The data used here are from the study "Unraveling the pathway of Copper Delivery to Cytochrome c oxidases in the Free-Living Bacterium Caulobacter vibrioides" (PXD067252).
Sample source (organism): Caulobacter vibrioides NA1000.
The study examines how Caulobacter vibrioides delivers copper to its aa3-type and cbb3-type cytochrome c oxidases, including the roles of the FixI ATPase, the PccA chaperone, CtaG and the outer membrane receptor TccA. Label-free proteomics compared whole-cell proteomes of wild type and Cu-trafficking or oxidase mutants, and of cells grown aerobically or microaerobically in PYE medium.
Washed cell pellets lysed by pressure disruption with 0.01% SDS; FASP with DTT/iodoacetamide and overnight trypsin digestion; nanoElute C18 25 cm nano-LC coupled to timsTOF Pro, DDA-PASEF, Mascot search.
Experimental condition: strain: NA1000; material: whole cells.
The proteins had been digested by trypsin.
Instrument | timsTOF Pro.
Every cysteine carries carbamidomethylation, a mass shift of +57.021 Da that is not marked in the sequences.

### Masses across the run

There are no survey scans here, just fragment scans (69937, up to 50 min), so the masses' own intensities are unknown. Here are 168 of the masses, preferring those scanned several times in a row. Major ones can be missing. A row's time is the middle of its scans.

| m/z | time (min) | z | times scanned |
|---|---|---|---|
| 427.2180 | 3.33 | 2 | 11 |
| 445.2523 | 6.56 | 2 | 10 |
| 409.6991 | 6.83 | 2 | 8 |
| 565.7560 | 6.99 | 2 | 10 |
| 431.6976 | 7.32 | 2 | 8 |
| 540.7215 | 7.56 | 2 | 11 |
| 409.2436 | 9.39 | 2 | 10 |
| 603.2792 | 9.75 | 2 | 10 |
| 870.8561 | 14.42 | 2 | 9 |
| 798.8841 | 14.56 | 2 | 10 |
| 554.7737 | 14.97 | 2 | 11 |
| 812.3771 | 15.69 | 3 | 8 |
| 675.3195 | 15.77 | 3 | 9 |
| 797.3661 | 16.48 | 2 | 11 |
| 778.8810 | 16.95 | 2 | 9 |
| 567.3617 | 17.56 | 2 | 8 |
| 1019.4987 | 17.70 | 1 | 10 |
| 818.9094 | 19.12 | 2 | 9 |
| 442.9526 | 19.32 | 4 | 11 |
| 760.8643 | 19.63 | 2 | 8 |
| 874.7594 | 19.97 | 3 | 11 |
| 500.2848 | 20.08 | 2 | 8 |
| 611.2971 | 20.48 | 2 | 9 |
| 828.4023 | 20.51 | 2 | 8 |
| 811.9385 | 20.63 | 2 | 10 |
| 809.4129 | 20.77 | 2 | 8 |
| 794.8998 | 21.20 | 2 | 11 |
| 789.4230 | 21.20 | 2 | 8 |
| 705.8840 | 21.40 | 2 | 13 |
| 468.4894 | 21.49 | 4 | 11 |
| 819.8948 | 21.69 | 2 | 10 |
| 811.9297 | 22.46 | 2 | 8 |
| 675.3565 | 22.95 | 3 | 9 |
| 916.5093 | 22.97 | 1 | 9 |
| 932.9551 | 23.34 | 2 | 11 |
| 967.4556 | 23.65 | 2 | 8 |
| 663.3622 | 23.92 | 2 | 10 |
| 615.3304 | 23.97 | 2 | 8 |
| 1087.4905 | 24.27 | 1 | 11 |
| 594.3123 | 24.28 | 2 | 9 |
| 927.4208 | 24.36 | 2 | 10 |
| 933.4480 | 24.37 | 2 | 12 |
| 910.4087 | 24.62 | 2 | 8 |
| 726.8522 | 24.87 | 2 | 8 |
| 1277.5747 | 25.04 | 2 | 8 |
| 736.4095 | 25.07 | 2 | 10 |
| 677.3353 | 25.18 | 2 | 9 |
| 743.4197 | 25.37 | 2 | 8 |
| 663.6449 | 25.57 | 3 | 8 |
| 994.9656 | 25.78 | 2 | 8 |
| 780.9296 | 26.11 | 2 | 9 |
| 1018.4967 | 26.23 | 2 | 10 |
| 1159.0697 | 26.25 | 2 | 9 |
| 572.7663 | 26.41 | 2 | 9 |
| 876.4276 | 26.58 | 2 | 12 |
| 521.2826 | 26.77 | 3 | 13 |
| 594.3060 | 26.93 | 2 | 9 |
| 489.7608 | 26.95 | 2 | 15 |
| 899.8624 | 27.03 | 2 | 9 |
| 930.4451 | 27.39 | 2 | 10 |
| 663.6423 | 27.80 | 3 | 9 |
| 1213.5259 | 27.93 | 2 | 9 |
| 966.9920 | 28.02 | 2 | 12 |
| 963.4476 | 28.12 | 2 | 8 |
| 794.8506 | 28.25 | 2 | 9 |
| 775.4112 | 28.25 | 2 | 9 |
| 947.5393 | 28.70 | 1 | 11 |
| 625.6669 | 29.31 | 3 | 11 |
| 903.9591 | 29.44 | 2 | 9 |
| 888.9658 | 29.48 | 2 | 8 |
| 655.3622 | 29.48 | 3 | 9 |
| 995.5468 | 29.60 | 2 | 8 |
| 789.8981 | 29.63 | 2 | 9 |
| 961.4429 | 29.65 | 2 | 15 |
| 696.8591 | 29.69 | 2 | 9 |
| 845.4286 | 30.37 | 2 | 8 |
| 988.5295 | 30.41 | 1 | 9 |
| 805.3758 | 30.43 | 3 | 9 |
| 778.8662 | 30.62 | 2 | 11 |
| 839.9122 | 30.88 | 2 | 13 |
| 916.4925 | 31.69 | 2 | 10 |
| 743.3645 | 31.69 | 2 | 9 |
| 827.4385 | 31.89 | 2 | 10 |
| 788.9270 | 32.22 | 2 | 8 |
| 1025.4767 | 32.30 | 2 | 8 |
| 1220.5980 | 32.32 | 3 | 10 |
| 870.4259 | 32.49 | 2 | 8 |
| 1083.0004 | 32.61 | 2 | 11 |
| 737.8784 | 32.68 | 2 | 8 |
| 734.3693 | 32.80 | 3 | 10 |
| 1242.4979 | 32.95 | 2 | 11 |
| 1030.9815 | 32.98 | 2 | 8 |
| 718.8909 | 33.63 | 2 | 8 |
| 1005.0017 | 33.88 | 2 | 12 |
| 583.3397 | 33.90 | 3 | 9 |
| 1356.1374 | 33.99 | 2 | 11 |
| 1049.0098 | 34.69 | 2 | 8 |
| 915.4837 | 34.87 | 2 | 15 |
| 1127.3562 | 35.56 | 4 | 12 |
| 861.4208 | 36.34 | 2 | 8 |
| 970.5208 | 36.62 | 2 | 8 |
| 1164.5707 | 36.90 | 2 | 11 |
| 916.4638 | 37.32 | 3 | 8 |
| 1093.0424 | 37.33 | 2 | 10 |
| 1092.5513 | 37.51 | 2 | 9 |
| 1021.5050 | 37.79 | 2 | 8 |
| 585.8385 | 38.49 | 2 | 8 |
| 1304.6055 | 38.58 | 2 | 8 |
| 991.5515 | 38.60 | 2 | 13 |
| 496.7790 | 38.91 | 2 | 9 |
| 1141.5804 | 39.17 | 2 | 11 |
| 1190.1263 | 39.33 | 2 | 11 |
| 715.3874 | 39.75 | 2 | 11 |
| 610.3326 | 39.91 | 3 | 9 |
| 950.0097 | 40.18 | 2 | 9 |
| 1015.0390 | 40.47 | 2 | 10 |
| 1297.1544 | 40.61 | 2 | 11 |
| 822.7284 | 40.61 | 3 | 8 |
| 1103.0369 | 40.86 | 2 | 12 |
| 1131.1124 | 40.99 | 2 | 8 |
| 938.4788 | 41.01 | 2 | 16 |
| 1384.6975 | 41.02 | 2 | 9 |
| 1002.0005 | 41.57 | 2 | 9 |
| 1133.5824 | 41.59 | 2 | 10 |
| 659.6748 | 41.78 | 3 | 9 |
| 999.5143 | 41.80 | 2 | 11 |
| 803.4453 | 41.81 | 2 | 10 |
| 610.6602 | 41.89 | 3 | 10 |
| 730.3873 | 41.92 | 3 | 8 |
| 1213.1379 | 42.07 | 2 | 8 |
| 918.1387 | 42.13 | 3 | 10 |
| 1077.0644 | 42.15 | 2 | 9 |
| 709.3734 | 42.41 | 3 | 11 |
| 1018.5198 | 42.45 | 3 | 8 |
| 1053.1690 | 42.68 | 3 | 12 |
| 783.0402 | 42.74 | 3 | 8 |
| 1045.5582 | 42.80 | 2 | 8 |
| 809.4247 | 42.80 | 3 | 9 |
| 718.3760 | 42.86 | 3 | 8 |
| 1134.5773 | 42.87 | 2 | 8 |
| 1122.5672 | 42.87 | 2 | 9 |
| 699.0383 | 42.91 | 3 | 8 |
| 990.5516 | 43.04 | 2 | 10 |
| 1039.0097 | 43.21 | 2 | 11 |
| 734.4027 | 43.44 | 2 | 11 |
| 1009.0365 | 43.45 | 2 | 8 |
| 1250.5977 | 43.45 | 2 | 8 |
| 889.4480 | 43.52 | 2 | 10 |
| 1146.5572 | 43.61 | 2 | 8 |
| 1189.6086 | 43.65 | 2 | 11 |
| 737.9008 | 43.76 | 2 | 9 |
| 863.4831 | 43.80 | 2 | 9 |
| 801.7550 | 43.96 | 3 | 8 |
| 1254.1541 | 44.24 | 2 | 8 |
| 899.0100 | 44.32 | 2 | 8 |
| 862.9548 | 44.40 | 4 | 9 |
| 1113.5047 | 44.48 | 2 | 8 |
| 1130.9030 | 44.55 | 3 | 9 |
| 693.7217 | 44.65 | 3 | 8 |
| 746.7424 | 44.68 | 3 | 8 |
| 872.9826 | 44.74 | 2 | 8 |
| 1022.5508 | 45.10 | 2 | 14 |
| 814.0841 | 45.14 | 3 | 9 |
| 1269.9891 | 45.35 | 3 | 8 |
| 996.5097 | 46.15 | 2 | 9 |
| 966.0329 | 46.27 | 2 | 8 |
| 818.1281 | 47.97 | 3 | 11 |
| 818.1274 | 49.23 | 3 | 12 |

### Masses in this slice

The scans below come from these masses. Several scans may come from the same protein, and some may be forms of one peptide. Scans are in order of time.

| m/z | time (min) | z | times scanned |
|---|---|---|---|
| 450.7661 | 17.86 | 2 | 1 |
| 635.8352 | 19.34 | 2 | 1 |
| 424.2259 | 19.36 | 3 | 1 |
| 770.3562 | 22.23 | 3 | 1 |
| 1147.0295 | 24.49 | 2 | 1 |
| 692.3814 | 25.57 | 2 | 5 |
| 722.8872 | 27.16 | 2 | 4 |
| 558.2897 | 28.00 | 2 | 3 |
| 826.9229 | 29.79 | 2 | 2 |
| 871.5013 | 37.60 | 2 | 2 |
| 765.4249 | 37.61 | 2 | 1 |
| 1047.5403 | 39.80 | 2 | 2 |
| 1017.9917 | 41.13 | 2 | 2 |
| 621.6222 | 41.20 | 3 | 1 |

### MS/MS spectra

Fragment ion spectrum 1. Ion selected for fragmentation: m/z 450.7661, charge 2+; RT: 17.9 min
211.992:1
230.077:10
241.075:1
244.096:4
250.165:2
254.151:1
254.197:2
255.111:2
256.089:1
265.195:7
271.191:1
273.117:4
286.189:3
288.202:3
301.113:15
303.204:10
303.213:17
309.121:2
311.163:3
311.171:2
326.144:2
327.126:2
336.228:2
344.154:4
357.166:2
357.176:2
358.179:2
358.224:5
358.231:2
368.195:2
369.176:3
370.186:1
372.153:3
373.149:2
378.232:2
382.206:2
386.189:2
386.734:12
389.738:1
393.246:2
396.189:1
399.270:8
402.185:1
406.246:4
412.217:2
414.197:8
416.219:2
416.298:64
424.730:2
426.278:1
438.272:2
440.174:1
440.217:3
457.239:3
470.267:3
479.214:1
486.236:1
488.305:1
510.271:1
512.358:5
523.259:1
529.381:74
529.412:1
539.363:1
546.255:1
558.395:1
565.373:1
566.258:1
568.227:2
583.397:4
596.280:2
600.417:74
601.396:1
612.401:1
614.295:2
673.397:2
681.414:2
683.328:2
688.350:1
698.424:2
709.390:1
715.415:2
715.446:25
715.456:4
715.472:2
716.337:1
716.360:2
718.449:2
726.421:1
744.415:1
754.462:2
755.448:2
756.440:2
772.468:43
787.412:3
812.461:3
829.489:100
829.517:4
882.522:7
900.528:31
Identified fragments: 303.213 y2+ +KR, 416.298 y3+ +L, 529.381 y4+ +L, 265.195 y4++, 600.417 y5+ +A, 715.446 y6+ +D, 358.224 y6++, 772.468 y7+ +G, 386.734 y7++, 829.489 y8+ +G, 301.113 b4+, 372.153 b5+ +A, 726.421 b8+ +LLK, 286.189 y2-NH3+, 399.270 y3-NH3+, 512.358 y4-NH3+, 583.397 y5-NH3+, 698.424 y6-NH3+, 754.462 y7-H2O+, 755.448 y7-NH3+, 812.461 y8-NH3+, 406.246 y8-H2O++, 709.390 b8-NH3+, 273.117 a4+, 344.154 a5+, 900.528 prec+, 230.077 internal-GGD, 357.176 internal-GDAL
Proposed sequence: AGGDALLKR 99%
Source protein: Uroporphyrinogen decarboxylase (hemE, B8GW41)

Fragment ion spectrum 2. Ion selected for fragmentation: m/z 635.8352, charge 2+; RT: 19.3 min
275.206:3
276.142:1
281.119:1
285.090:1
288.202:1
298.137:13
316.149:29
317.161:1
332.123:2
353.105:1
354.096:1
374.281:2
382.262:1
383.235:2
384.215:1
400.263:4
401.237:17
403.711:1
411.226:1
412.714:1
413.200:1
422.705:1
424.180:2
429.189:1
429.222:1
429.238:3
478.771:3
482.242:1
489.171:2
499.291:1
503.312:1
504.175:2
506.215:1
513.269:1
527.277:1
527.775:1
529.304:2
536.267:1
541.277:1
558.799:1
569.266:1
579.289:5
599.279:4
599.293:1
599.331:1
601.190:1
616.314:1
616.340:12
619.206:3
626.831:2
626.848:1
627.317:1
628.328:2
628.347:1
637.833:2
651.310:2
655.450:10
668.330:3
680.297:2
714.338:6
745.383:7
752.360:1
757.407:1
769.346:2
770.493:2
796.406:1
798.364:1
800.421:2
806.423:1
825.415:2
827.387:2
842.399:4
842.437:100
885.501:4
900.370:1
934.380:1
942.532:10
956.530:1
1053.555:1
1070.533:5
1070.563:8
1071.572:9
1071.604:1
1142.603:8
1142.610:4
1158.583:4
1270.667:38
Identified fragments: 400.263 y3+ +RPK, 529.304 y4+ +E, 616.340 y5+ +S, 745.383 y6+ +E, 842.437 y7+ +P, 1070.533 y9+ +DI, 579.289 y10++ +S, 316.149 b3+ +LSD, 429.238 b4+ +I, 383.235 y3-NH3+, 825.415 y7-NH3+, 412.714 y7-H2O++, 298.137 b3-H2O+, 411.226 b4-H2O+, 401.237 a4+, 626.831 prec-H2O++, 627.317 prec-NH3++, 413.200 internal-SDIP, 599.279 internal-PESER
Proposed sequence: LSDIPESERPK 99%
Source protein: peptidylprolyl isomerase (CCNA_01654, A0A0H3C747)

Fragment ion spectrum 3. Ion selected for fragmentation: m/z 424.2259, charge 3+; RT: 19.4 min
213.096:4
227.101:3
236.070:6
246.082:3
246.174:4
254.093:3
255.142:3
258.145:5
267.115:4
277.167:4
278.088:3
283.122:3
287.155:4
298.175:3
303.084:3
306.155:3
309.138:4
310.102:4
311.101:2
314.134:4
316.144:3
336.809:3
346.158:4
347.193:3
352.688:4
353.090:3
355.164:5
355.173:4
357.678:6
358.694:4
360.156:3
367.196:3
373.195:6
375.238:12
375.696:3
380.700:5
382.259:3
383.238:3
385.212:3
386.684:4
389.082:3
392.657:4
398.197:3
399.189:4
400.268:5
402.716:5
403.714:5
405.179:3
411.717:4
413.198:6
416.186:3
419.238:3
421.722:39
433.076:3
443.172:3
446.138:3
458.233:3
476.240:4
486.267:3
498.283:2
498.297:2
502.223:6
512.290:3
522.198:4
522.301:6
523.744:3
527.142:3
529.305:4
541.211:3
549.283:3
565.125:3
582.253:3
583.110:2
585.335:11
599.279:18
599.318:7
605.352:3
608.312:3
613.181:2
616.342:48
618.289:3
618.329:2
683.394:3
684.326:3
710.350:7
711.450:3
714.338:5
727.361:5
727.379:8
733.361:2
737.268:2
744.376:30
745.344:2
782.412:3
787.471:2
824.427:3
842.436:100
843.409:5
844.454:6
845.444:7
Same neutral mass as scan 2, in a different charge state and at about the same time. Shared peaks include that scan's y3+, y4+, y5+ and y7+.
Identified fragments: 400.268 y3+ +RPK, 529.305 y4+ +E, 616.342 y5+ +S, 373.195 y6++ +E, 842.436 y7+ +P, 421.722 y7++, 382.259 y3-H2O+, 383.238 y3-NH3+, 599.318 y5-NH3+, 727.379 y6-H2O+, 824.427 y7-H2O+, 314.134 internal-PES, 502.223 internal-ESER, 599.279 internal-PESER
Proposed sequence: LSDIPESERPK 99%
Source protein: peptidylprolyl isomerase (CCNA_01654, A0A0H3C747)

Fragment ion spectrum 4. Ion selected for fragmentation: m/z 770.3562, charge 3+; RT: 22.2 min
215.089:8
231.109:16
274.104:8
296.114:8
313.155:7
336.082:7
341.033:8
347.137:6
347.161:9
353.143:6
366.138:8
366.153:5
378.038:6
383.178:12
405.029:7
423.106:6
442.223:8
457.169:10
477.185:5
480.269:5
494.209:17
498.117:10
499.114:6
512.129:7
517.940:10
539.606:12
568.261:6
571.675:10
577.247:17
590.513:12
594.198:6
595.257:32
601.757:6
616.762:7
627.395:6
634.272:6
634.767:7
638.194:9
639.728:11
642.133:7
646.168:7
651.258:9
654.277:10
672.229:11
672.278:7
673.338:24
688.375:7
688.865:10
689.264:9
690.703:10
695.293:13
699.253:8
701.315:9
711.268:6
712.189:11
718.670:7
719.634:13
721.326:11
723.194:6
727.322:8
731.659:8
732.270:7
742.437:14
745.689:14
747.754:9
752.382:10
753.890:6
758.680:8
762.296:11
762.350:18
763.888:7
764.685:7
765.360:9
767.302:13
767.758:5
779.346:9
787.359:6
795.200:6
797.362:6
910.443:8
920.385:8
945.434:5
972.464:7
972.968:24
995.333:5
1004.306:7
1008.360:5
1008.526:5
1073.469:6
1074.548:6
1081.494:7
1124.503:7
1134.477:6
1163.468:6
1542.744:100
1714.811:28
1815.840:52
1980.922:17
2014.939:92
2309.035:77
Identified fragments: 627.395 y5+, 1542.744 y15+, 1714.811 y17+ +GD, 1815.840 y18+ +T, 972.464 y19++ +Q, 2014.939 y20+ +A, 1081.494 y21++ +M[Oxidation], 366.153 b3+ +FM[Oxidation]A, 494.209 b4+ +Q, 595.257 b5+ +T, 767.302 b7+ +GD, 477.185 b4-NH3+, 577.247 b5-H2O+, 634.272 b6-H2O+, 1163.468 b11-NH3+, 1073.469 b21-NH3++, 764.685 prec-NH3+++, 274.104 internal-TGD, 347.137 internal-M[Oxidation]AQ
Proposed sequence: FM[Oxidation]AQTGDPTNTGEGGSDRPNLK 90%
Source protein: peptidylprolyl isomerase (CCNA_01654, A0A0H3C747)

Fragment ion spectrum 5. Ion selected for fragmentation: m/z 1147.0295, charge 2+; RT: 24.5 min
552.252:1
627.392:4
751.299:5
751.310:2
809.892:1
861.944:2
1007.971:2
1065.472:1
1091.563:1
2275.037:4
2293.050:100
Identified fragments: 627.392 y5+, 1007.971 y20++, 751.310 b7+, 1065.472 b21-NH3++, 2293.050 prec+
Proposed sequence: FMAQTGDPTNTGEGGSDRPNLK 60%
Source protein: peptidylprolyl isomerase (CCNA_01654, A0A0H3C747), if the peptide is right

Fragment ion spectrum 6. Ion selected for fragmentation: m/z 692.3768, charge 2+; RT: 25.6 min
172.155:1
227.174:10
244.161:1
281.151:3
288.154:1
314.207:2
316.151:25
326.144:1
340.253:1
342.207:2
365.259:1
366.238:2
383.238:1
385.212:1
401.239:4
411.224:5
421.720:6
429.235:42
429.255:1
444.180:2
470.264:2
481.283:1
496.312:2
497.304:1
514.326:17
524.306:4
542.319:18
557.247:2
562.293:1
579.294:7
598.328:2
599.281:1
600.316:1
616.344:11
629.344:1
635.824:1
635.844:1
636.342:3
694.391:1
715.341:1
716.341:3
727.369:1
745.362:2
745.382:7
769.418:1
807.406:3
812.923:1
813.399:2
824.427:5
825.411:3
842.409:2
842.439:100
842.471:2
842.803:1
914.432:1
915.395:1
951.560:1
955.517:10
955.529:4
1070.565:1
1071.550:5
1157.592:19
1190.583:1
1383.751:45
Against scan 3, the neutral mass is about 113.08 Da heavier. Shared peaks include that scan's y5+, y7+ and y7++.
Identified fragments: 616.344 y5+, 745.382 y6+ +E, 842.439 y7+ +P, 421.720 y7++, 955.517 y8+ +I, 1070.565 y9+ +D, 1157.592 y10+ +S, 579.294 y10++, 635.844 y11++ +L, 227.174 b2+ +LL, 314.207 b3+ +S, 429.235 b4+ +D, 542.319 b5+ +I, 383.238 y3-NH3+, 598.328 y5-H2O+, 727.369 y6-H2O+, 824.427 y7-H2O+, 825.411 y7-NH3+, 411.224 b4-H2O+, 524.306 b5-H2O+, 562.293 b10-NH3++, 401.239 a4+, 514.326 a5+, 1383.751 prec+, 316.151 internal-LSD, 599.281 internal-PESER
Proposed sequence: LLSDIPESERPK 99%
Source protein: peptidylprolyl isomerase (CCNA_01654, A0A0H3C747)

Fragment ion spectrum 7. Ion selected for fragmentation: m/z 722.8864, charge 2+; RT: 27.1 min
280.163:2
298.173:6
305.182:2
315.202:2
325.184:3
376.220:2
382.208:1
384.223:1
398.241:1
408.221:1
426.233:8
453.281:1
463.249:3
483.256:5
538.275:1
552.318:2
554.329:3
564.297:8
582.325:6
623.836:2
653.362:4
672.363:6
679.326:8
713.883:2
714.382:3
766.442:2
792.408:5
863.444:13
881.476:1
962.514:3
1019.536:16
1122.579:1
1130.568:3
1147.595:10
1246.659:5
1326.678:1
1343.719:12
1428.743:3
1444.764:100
Identified fragments: 305.182 y3+ +SAK, 376.220 y4+ +A, 463.249 y5+ +S, 564.297 y6+ +T, 679.326 y7+ +D, 792.408 y8+ +L, 863.444 y9+ +A, 962.514 y10+ +V, 1019.536 y11+ +G, 1147.595 y12+ +Q, 1246.659 y13+ +V, 623.836 y13++, 1343.719 y14+ +P, 672.363 y14++, 298.173 b3+ +TPV, 426.233 b4+ +Q, 483.256 b5+ +G, 582.325 b6+ +V, 653.362 b7+ +A, 766.442 b8+ +L, 881.476 b9+ +D, 1130.568 y12-NH3+, 1326.678 y14-NH3+, 280.163 b3-H2O+, 408.221 b4-H2O+, 1122.579 b12-H2O+, 398.241 a4+, 554.329 a6+, 713.883 prec-H2O++, 1444.764 prec+, 325.184 internal-PVQ, 382.208 internal-PVQG, 384.223 internal-VQGV, 552.318 internal-PVQGVA, 714.382 prec-H2O++ isotope
Proposed sequence: TPVQGVALDTSASAK 99%
Source protein: Uroporphyrinogen decarboxylase (hemE, B8GW41)

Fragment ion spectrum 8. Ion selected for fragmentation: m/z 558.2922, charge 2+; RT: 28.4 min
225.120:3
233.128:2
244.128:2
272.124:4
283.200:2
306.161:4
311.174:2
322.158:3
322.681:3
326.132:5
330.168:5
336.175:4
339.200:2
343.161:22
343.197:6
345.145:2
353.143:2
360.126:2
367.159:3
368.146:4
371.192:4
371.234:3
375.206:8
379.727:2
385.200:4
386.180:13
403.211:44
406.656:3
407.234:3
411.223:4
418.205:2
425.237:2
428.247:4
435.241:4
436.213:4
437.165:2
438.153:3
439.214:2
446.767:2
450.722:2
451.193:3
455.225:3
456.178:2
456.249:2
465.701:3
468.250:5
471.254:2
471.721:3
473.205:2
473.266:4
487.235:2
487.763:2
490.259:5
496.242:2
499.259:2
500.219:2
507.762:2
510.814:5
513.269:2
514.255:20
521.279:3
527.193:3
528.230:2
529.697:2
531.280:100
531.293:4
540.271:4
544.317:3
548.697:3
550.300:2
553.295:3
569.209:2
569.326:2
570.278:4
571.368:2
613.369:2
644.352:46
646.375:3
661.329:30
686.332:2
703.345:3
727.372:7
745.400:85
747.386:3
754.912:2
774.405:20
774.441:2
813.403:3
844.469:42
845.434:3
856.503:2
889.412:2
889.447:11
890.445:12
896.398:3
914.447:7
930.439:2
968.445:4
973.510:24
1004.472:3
Identified fragments: 306.161 y2+ +MR, 403.211 y3+ +P, 644.352 y5+ +LQ, 322.681 y5++, 745.400 y6+ +T, 844.469 y7+ +V, 973.510 y8+ +E, 272.124 b3+ +AAE, 371.192 b4+ +V, 385.200 y3-H2O+, 386.180 y3-NH3+, 244.128 a3+, 343.197 a4+, 339.200 internal-LQP
Proposed sequence: AAEVTLQPMR 90%
Source protein: Uroporphyrinogen decarboxylase (hemE, B8GW41)

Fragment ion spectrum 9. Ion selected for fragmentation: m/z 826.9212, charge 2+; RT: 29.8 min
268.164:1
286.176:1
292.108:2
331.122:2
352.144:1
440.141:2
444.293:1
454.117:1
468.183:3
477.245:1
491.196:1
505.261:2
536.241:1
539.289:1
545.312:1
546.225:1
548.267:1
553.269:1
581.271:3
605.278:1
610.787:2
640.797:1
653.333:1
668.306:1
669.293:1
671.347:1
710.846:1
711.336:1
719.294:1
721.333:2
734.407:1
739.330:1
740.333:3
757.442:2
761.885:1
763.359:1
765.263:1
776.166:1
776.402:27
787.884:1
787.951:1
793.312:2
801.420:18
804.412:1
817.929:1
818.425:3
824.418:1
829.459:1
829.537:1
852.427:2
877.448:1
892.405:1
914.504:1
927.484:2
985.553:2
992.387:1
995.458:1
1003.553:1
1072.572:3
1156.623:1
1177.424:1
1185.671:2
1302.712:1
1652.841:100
Identified fragments: 477.245 y5+, 801.420 y9+, 914.504 y10+ +I, 985.553 y11+ +A, 1072.572 y12+ +S, 1185.671 y13+ +L, 468.183 b5+, 581.271 b6+ +L, 668.306 b7+ +S, 739.330 b8+ +A, 852.427 b9+ +I, 721.333 b8-H2O+, 817.929 prec-H2O++, 818.425 prec-NH3++, 1652.841 prec+
Proposed sequence: HGSADLSAIPGVASGGTR 90%
Source protein: Capsular polysaccharide biosynthesis protein (CCNA_01924, A0A0H3C935)

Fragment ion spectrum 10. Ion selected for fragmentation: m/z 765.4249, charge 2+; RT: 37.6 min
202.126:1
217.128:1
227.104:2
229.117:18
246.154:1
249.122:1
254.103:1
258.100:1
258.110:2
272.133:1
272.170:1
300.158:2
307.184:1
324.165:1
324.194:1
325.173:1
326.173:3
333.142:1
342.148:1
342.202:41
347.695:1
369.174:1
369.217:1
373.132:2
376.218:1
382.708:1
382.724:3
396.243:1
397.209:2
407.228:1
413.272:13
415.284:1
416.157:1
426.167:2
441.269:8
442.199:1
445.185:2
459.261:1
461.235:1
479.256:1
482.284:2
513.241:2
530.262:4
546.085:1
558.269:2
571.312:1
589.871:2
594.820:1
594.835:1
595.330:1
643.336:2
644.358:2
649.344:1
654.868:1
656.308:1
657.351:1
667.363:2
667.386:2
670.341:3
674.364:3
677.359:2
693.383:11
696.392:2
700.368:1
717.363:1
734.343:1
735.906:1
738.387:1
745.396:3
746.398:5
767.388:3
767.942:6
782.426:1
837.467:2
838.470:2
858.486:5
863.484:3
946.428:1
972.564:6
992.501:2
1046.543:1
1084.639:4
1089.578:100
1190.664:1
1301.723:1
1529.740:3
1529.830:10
Identified fragments: 246.154 y2+ +AR, 482.284 y4+ +HV, 693.383 y6+ +PN, 382.708 y7++ +A, 863.484 y8+ +V, 1089.578 y10+ +PE, 594.835 y11++ +V, 1301.723 y12+ +L, 229.117 b2+ +VE, 342.202 b3+ +L, 441.269 b4+ +V, 667.363 b6+ +PE, 837.467 b8+ +VA, 324.194 b3-H2O+, 649.344 b6-H2O+, 413.272 a4+, 1529.830 prec+, 227.104 internal-PE, 397.209 internal-PEVA, 838.470 b8+ isotope
Proposed sequence: VELVPEVAPNHVAR 99%
Source protein: peptidylprolyl isomerase (CCNA_01654, A0A0H3C747)

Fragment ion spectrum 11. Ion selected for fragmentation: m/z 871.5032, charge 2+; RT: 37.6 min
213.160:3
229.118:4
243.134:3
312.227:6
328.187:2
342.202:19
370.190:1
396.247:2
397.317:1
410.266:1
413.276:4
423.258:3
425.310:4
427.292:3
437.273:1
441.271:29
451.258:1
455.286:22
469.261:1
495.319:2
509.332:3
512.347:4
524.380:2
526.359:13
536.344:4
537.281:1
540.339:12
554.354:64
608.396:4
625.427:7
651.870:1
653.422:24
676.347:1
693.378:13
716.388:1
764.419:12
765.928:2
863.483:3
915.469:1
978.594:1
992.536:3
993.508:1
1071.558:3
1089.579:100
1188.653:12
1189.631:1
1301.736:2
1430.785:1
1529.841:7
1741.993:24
Relative to scan 10, the neutral mass is about 212.16 Da heavier. Shared peaks include that scan's y6+, y8+, y10+ and y12+. Moved by the same mass: that scan's b2+ to 441.271 (b4+ here), b3+ to 554.354 (b5+ here), b4+ to 653.422 (b6+ here).
Identified fragments: 693.378 y6+, 764.419 y7+ +A, 863.483 y8+ +V, 992.536 y9+ +E, 1089.579 y10+ +P, 1188.653 y11+ +V, 1301.736 y12+ +L, 1430.785 y13+ +E, 1529.841 y14+ +V, 213.160 b2+ +VL, 312.227 b3+ +V, 441.271 b4+ +E, 554.354 b5+ +L, 653.422 b6+ +V, 978.594 b9+ +PEV, 676.347 y6-NH3+, 1071.558 y10-H2O+, 423.258 b4-H2O+, 536.344 b5-H2O+, 413.276 a4+, 526.359 a5+, 625.427 a6+, 1741.993 prec+, 229.118 internal-VE, 243.134 internal-EL, 342.202 internal-LVE, 455.286 internal-LVEL
Proposed sequence: VLVELVPEVAPNHVAR 99%
Source protein: peptidylprolyl isomerase (CCNA_01654, A0A0H3C747)

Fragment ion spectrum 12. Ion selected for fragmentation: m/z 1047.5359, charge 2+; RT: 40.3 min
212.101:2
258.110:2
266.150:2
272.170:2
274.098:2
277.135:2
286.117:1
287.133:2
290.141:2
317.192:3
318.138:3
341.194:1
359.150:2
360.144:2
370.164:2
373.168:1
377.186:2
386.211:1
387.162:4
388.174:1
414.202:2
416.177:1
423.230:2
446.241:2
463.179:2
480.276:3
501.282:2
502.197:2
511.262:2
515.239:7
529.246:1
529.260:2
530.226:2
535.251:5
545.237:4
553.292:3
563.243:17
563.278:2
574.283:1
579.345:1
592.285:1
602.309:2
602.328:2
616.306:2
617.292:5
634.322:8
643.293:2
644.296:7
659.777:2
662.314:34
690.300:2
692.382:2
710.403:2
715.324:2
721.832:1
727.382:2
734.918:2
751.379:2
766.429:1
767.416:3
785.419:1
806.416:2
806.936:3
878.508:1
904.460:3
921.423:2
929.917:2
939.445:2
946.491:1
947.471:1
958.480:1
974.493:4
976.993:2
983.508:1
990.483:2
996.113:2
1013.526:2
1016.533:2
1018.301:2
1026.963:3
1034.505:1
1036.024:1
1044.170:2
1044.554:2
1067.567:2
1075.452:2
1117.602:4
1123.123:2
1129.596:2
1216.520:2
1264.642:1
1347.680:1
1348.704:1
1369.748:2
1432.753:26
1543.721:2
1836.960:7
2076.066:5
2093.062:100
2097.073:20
Identified fragments: 480.276 y4+, 579.345 y5+ +V, 878.508 y8+ +GLE, 1432.753 y14+, 1836.960 y18+, 258.110 b3+ +AAD, 359.150 b4+ +T, 416.177 b5+ +G, 563.243 b6+ +F, 662.314 b7+ +V, 545.237 b6-H2O+, 644.296 b7-H2O+, 535.251 a6+, 634.322 a7+
Proposed sequence: AADTGFVPM[Oxidation]AAPAGLEVGYIK 90%
Source protein: peptidylprolyl isomerase (CCNA_01654, A0A0H3C747)

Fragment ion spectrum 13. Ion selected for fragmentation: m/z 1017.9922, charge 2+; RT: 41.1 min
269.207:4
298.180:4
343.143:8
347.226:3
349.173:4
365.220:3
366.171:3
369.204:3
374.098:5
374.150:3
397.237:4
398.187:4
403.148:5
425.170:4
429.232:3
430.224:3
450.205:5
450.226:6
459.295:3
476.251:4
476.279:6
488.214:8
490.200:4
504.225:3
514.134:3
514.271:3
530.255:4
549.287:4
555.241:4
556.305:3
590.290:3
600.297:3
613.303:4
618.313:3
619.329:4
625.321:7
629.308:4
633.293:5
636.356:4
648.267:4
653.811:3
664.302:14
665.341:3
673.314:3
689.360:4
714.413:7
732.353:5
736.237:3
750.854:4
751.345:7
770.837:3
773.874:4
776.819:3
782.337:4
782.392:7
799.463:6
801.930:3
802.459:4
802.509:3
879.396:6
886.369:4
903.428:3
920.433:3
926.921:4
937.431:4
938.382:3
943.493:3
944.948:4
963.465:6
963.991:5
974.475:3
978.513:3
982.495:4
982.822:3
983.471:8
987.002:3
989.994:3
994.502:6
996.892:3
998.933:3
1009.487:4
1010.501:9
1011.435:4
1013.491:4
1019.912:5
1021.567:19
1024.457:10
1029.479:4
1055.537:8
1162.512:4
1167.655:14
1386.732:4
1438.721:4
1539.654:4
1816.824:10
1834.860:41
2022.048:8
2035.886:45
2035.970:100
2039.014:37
Identified fragments: 349.173 y3+ +SDK, 450.226 y4+ +T, 549.287 y5+ +V, 664.302 y6+ +D, 751.345 y7+ +S, 937.431 y8+ +W, 1024.457 y9+ +S, 1539.654 y13+, 1834.860 y16+ +PVV, 974.475 y17++ +L, 298.180 b3+ +SLP, 504.225 y9-NH3++, 1816.824 y16-H2O+, 994.502 b9-NH3+, 1009.487 prec-NH3++
Proposed sequence: SLPVVSQNWSWSDVTSDK 99%
Source protein: peptidylprolyl isomerase (CCNA_01654, A0A0H3C747)

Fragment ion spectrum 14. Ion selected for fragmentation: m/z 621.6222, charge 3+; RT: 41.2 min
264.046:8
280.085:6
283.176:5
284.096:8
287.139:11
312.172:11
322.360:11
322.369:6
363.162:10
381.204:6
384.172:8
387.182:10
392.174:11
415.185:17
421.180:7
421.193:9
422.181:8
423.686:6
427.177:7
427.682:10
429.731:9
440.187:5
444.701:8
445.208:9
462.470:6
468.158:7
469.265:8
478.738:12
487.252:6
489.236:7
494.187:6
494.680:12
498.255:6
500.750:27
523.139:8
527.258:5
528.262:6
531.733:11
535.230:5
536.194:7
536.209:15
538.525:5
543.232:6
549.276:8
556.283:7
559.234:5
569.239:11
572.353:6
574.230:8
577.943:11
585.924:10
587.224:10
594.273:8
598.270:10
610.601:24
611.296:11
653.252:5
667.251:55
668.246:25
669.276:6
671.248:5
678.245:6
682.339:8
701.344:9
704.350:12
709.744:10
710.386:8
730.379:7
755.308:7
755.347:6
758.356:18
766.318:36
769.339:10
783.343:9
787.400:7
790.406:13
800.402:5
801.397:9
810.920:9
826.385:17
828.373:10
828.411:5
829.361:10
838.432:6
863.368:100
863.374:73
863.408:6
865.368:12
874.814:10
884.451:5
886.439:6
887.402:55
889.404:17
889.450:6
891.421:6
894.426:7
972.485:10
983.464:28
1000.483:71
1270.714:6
Identified fragments: 421.193 y3+ +MDR, 536.209 y4+ +D, 667.251 y5+ +M, 766.318 y6+ +V, 863.374 y7+ +P, 826.385 y13++, 611.296 b5+, 758.356 b6+ +F, 887.402 b7+ +E, 1000.483 b8+ +I, 500.750 b8++, 549.276 b9++ +P, 423.686 y7-NH3++, 594.273 b5-NH3+, 983.464 b8-NH3+, 283.176 a3+, 972.485 a8+, 487.252 internal-FEIP, 527.258 internal-HFEI
Proposed sequence: NPVYHFEIPVMDMDR 99%
Source protein: Glyoxalase family protein (CCNA_01911, A0A0H3CAM2)

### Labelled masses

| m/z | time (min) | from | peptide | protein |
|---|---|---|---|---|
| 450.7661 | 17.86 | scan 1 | AGGDALLKR | hemE |
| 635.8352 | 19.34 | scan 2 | LSDIPESERPK | peptidylprolyl isomerase (A0A0H3C747) |
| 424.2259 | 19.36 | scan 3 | LSDIPESERPK | peptidylprolyl isomerase (A0A0H3C747) |
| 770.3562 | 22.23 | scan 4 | FM[Oxidation]AQTGDPTNTGEGGSDRPNLK | peptidylprolyl isomerase (A0A0H3C747) |
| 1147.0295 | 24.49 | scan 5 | FMAQTGDPTNTGEGGSDRPNLK (uncertain) | peptidylprolyl isomerase (A0A0H3C747), if the peptide is right |
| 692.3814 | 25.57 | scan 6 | LLSDIPESERPK | peptidylprolyl isomerase (A0A0H3C747) |
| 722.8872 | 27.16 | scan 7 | TPVQGVALDTSASAK | hemE |
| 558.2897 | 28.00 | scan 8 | AAEVTLQPMR | hemE |
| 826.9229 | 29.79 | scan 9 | HGSADLSAIPGVASGGTR | Capsular polysaccharide biosynthesis protein (A0A0H3C935) |
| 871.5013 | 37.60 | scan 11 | VLVELVPEVAPNHVAR | peptidylprolyl isomerase (A0A0H3C747) |
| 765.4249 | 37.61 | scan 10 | VELVPEVAPNHVAR | peptidylprolyl isomerase (A0A0H3C747) |
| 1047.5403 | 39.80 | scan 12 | AADTGFVPM[Oxidation]AAPAGLEVGYIK | peptidylprolyl isomerase (A0A0H3C747) |
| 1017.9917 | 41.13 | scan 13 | SLPVVSQNWSWSDVTSDK | peptidylprolyl isomerase (A0A0H3C747) |
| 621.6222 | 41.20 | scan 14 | NPVYHFEIPVMDMDR | Glyoxalase family protein (A0A0H3CAM2) |

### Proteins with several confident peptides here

- Scans 1, 7 and 8: 3 peptides of Uroporphyrinogen decarboxylase (hemE, B8GW41). These scans cover residues 61-70, 263-277 and 299-307 of its 351 residues.
- Scans 2, 3, 4, 6, 10, 11, 12 and 13: 7 peptides of peptidylprolyl isomerase (CCNA_01654, A0A0H3C747). These scans cover residues 53-68, 90-111, 119-157 and 233-244 of its 282 residues. Scan 5 may belong here too.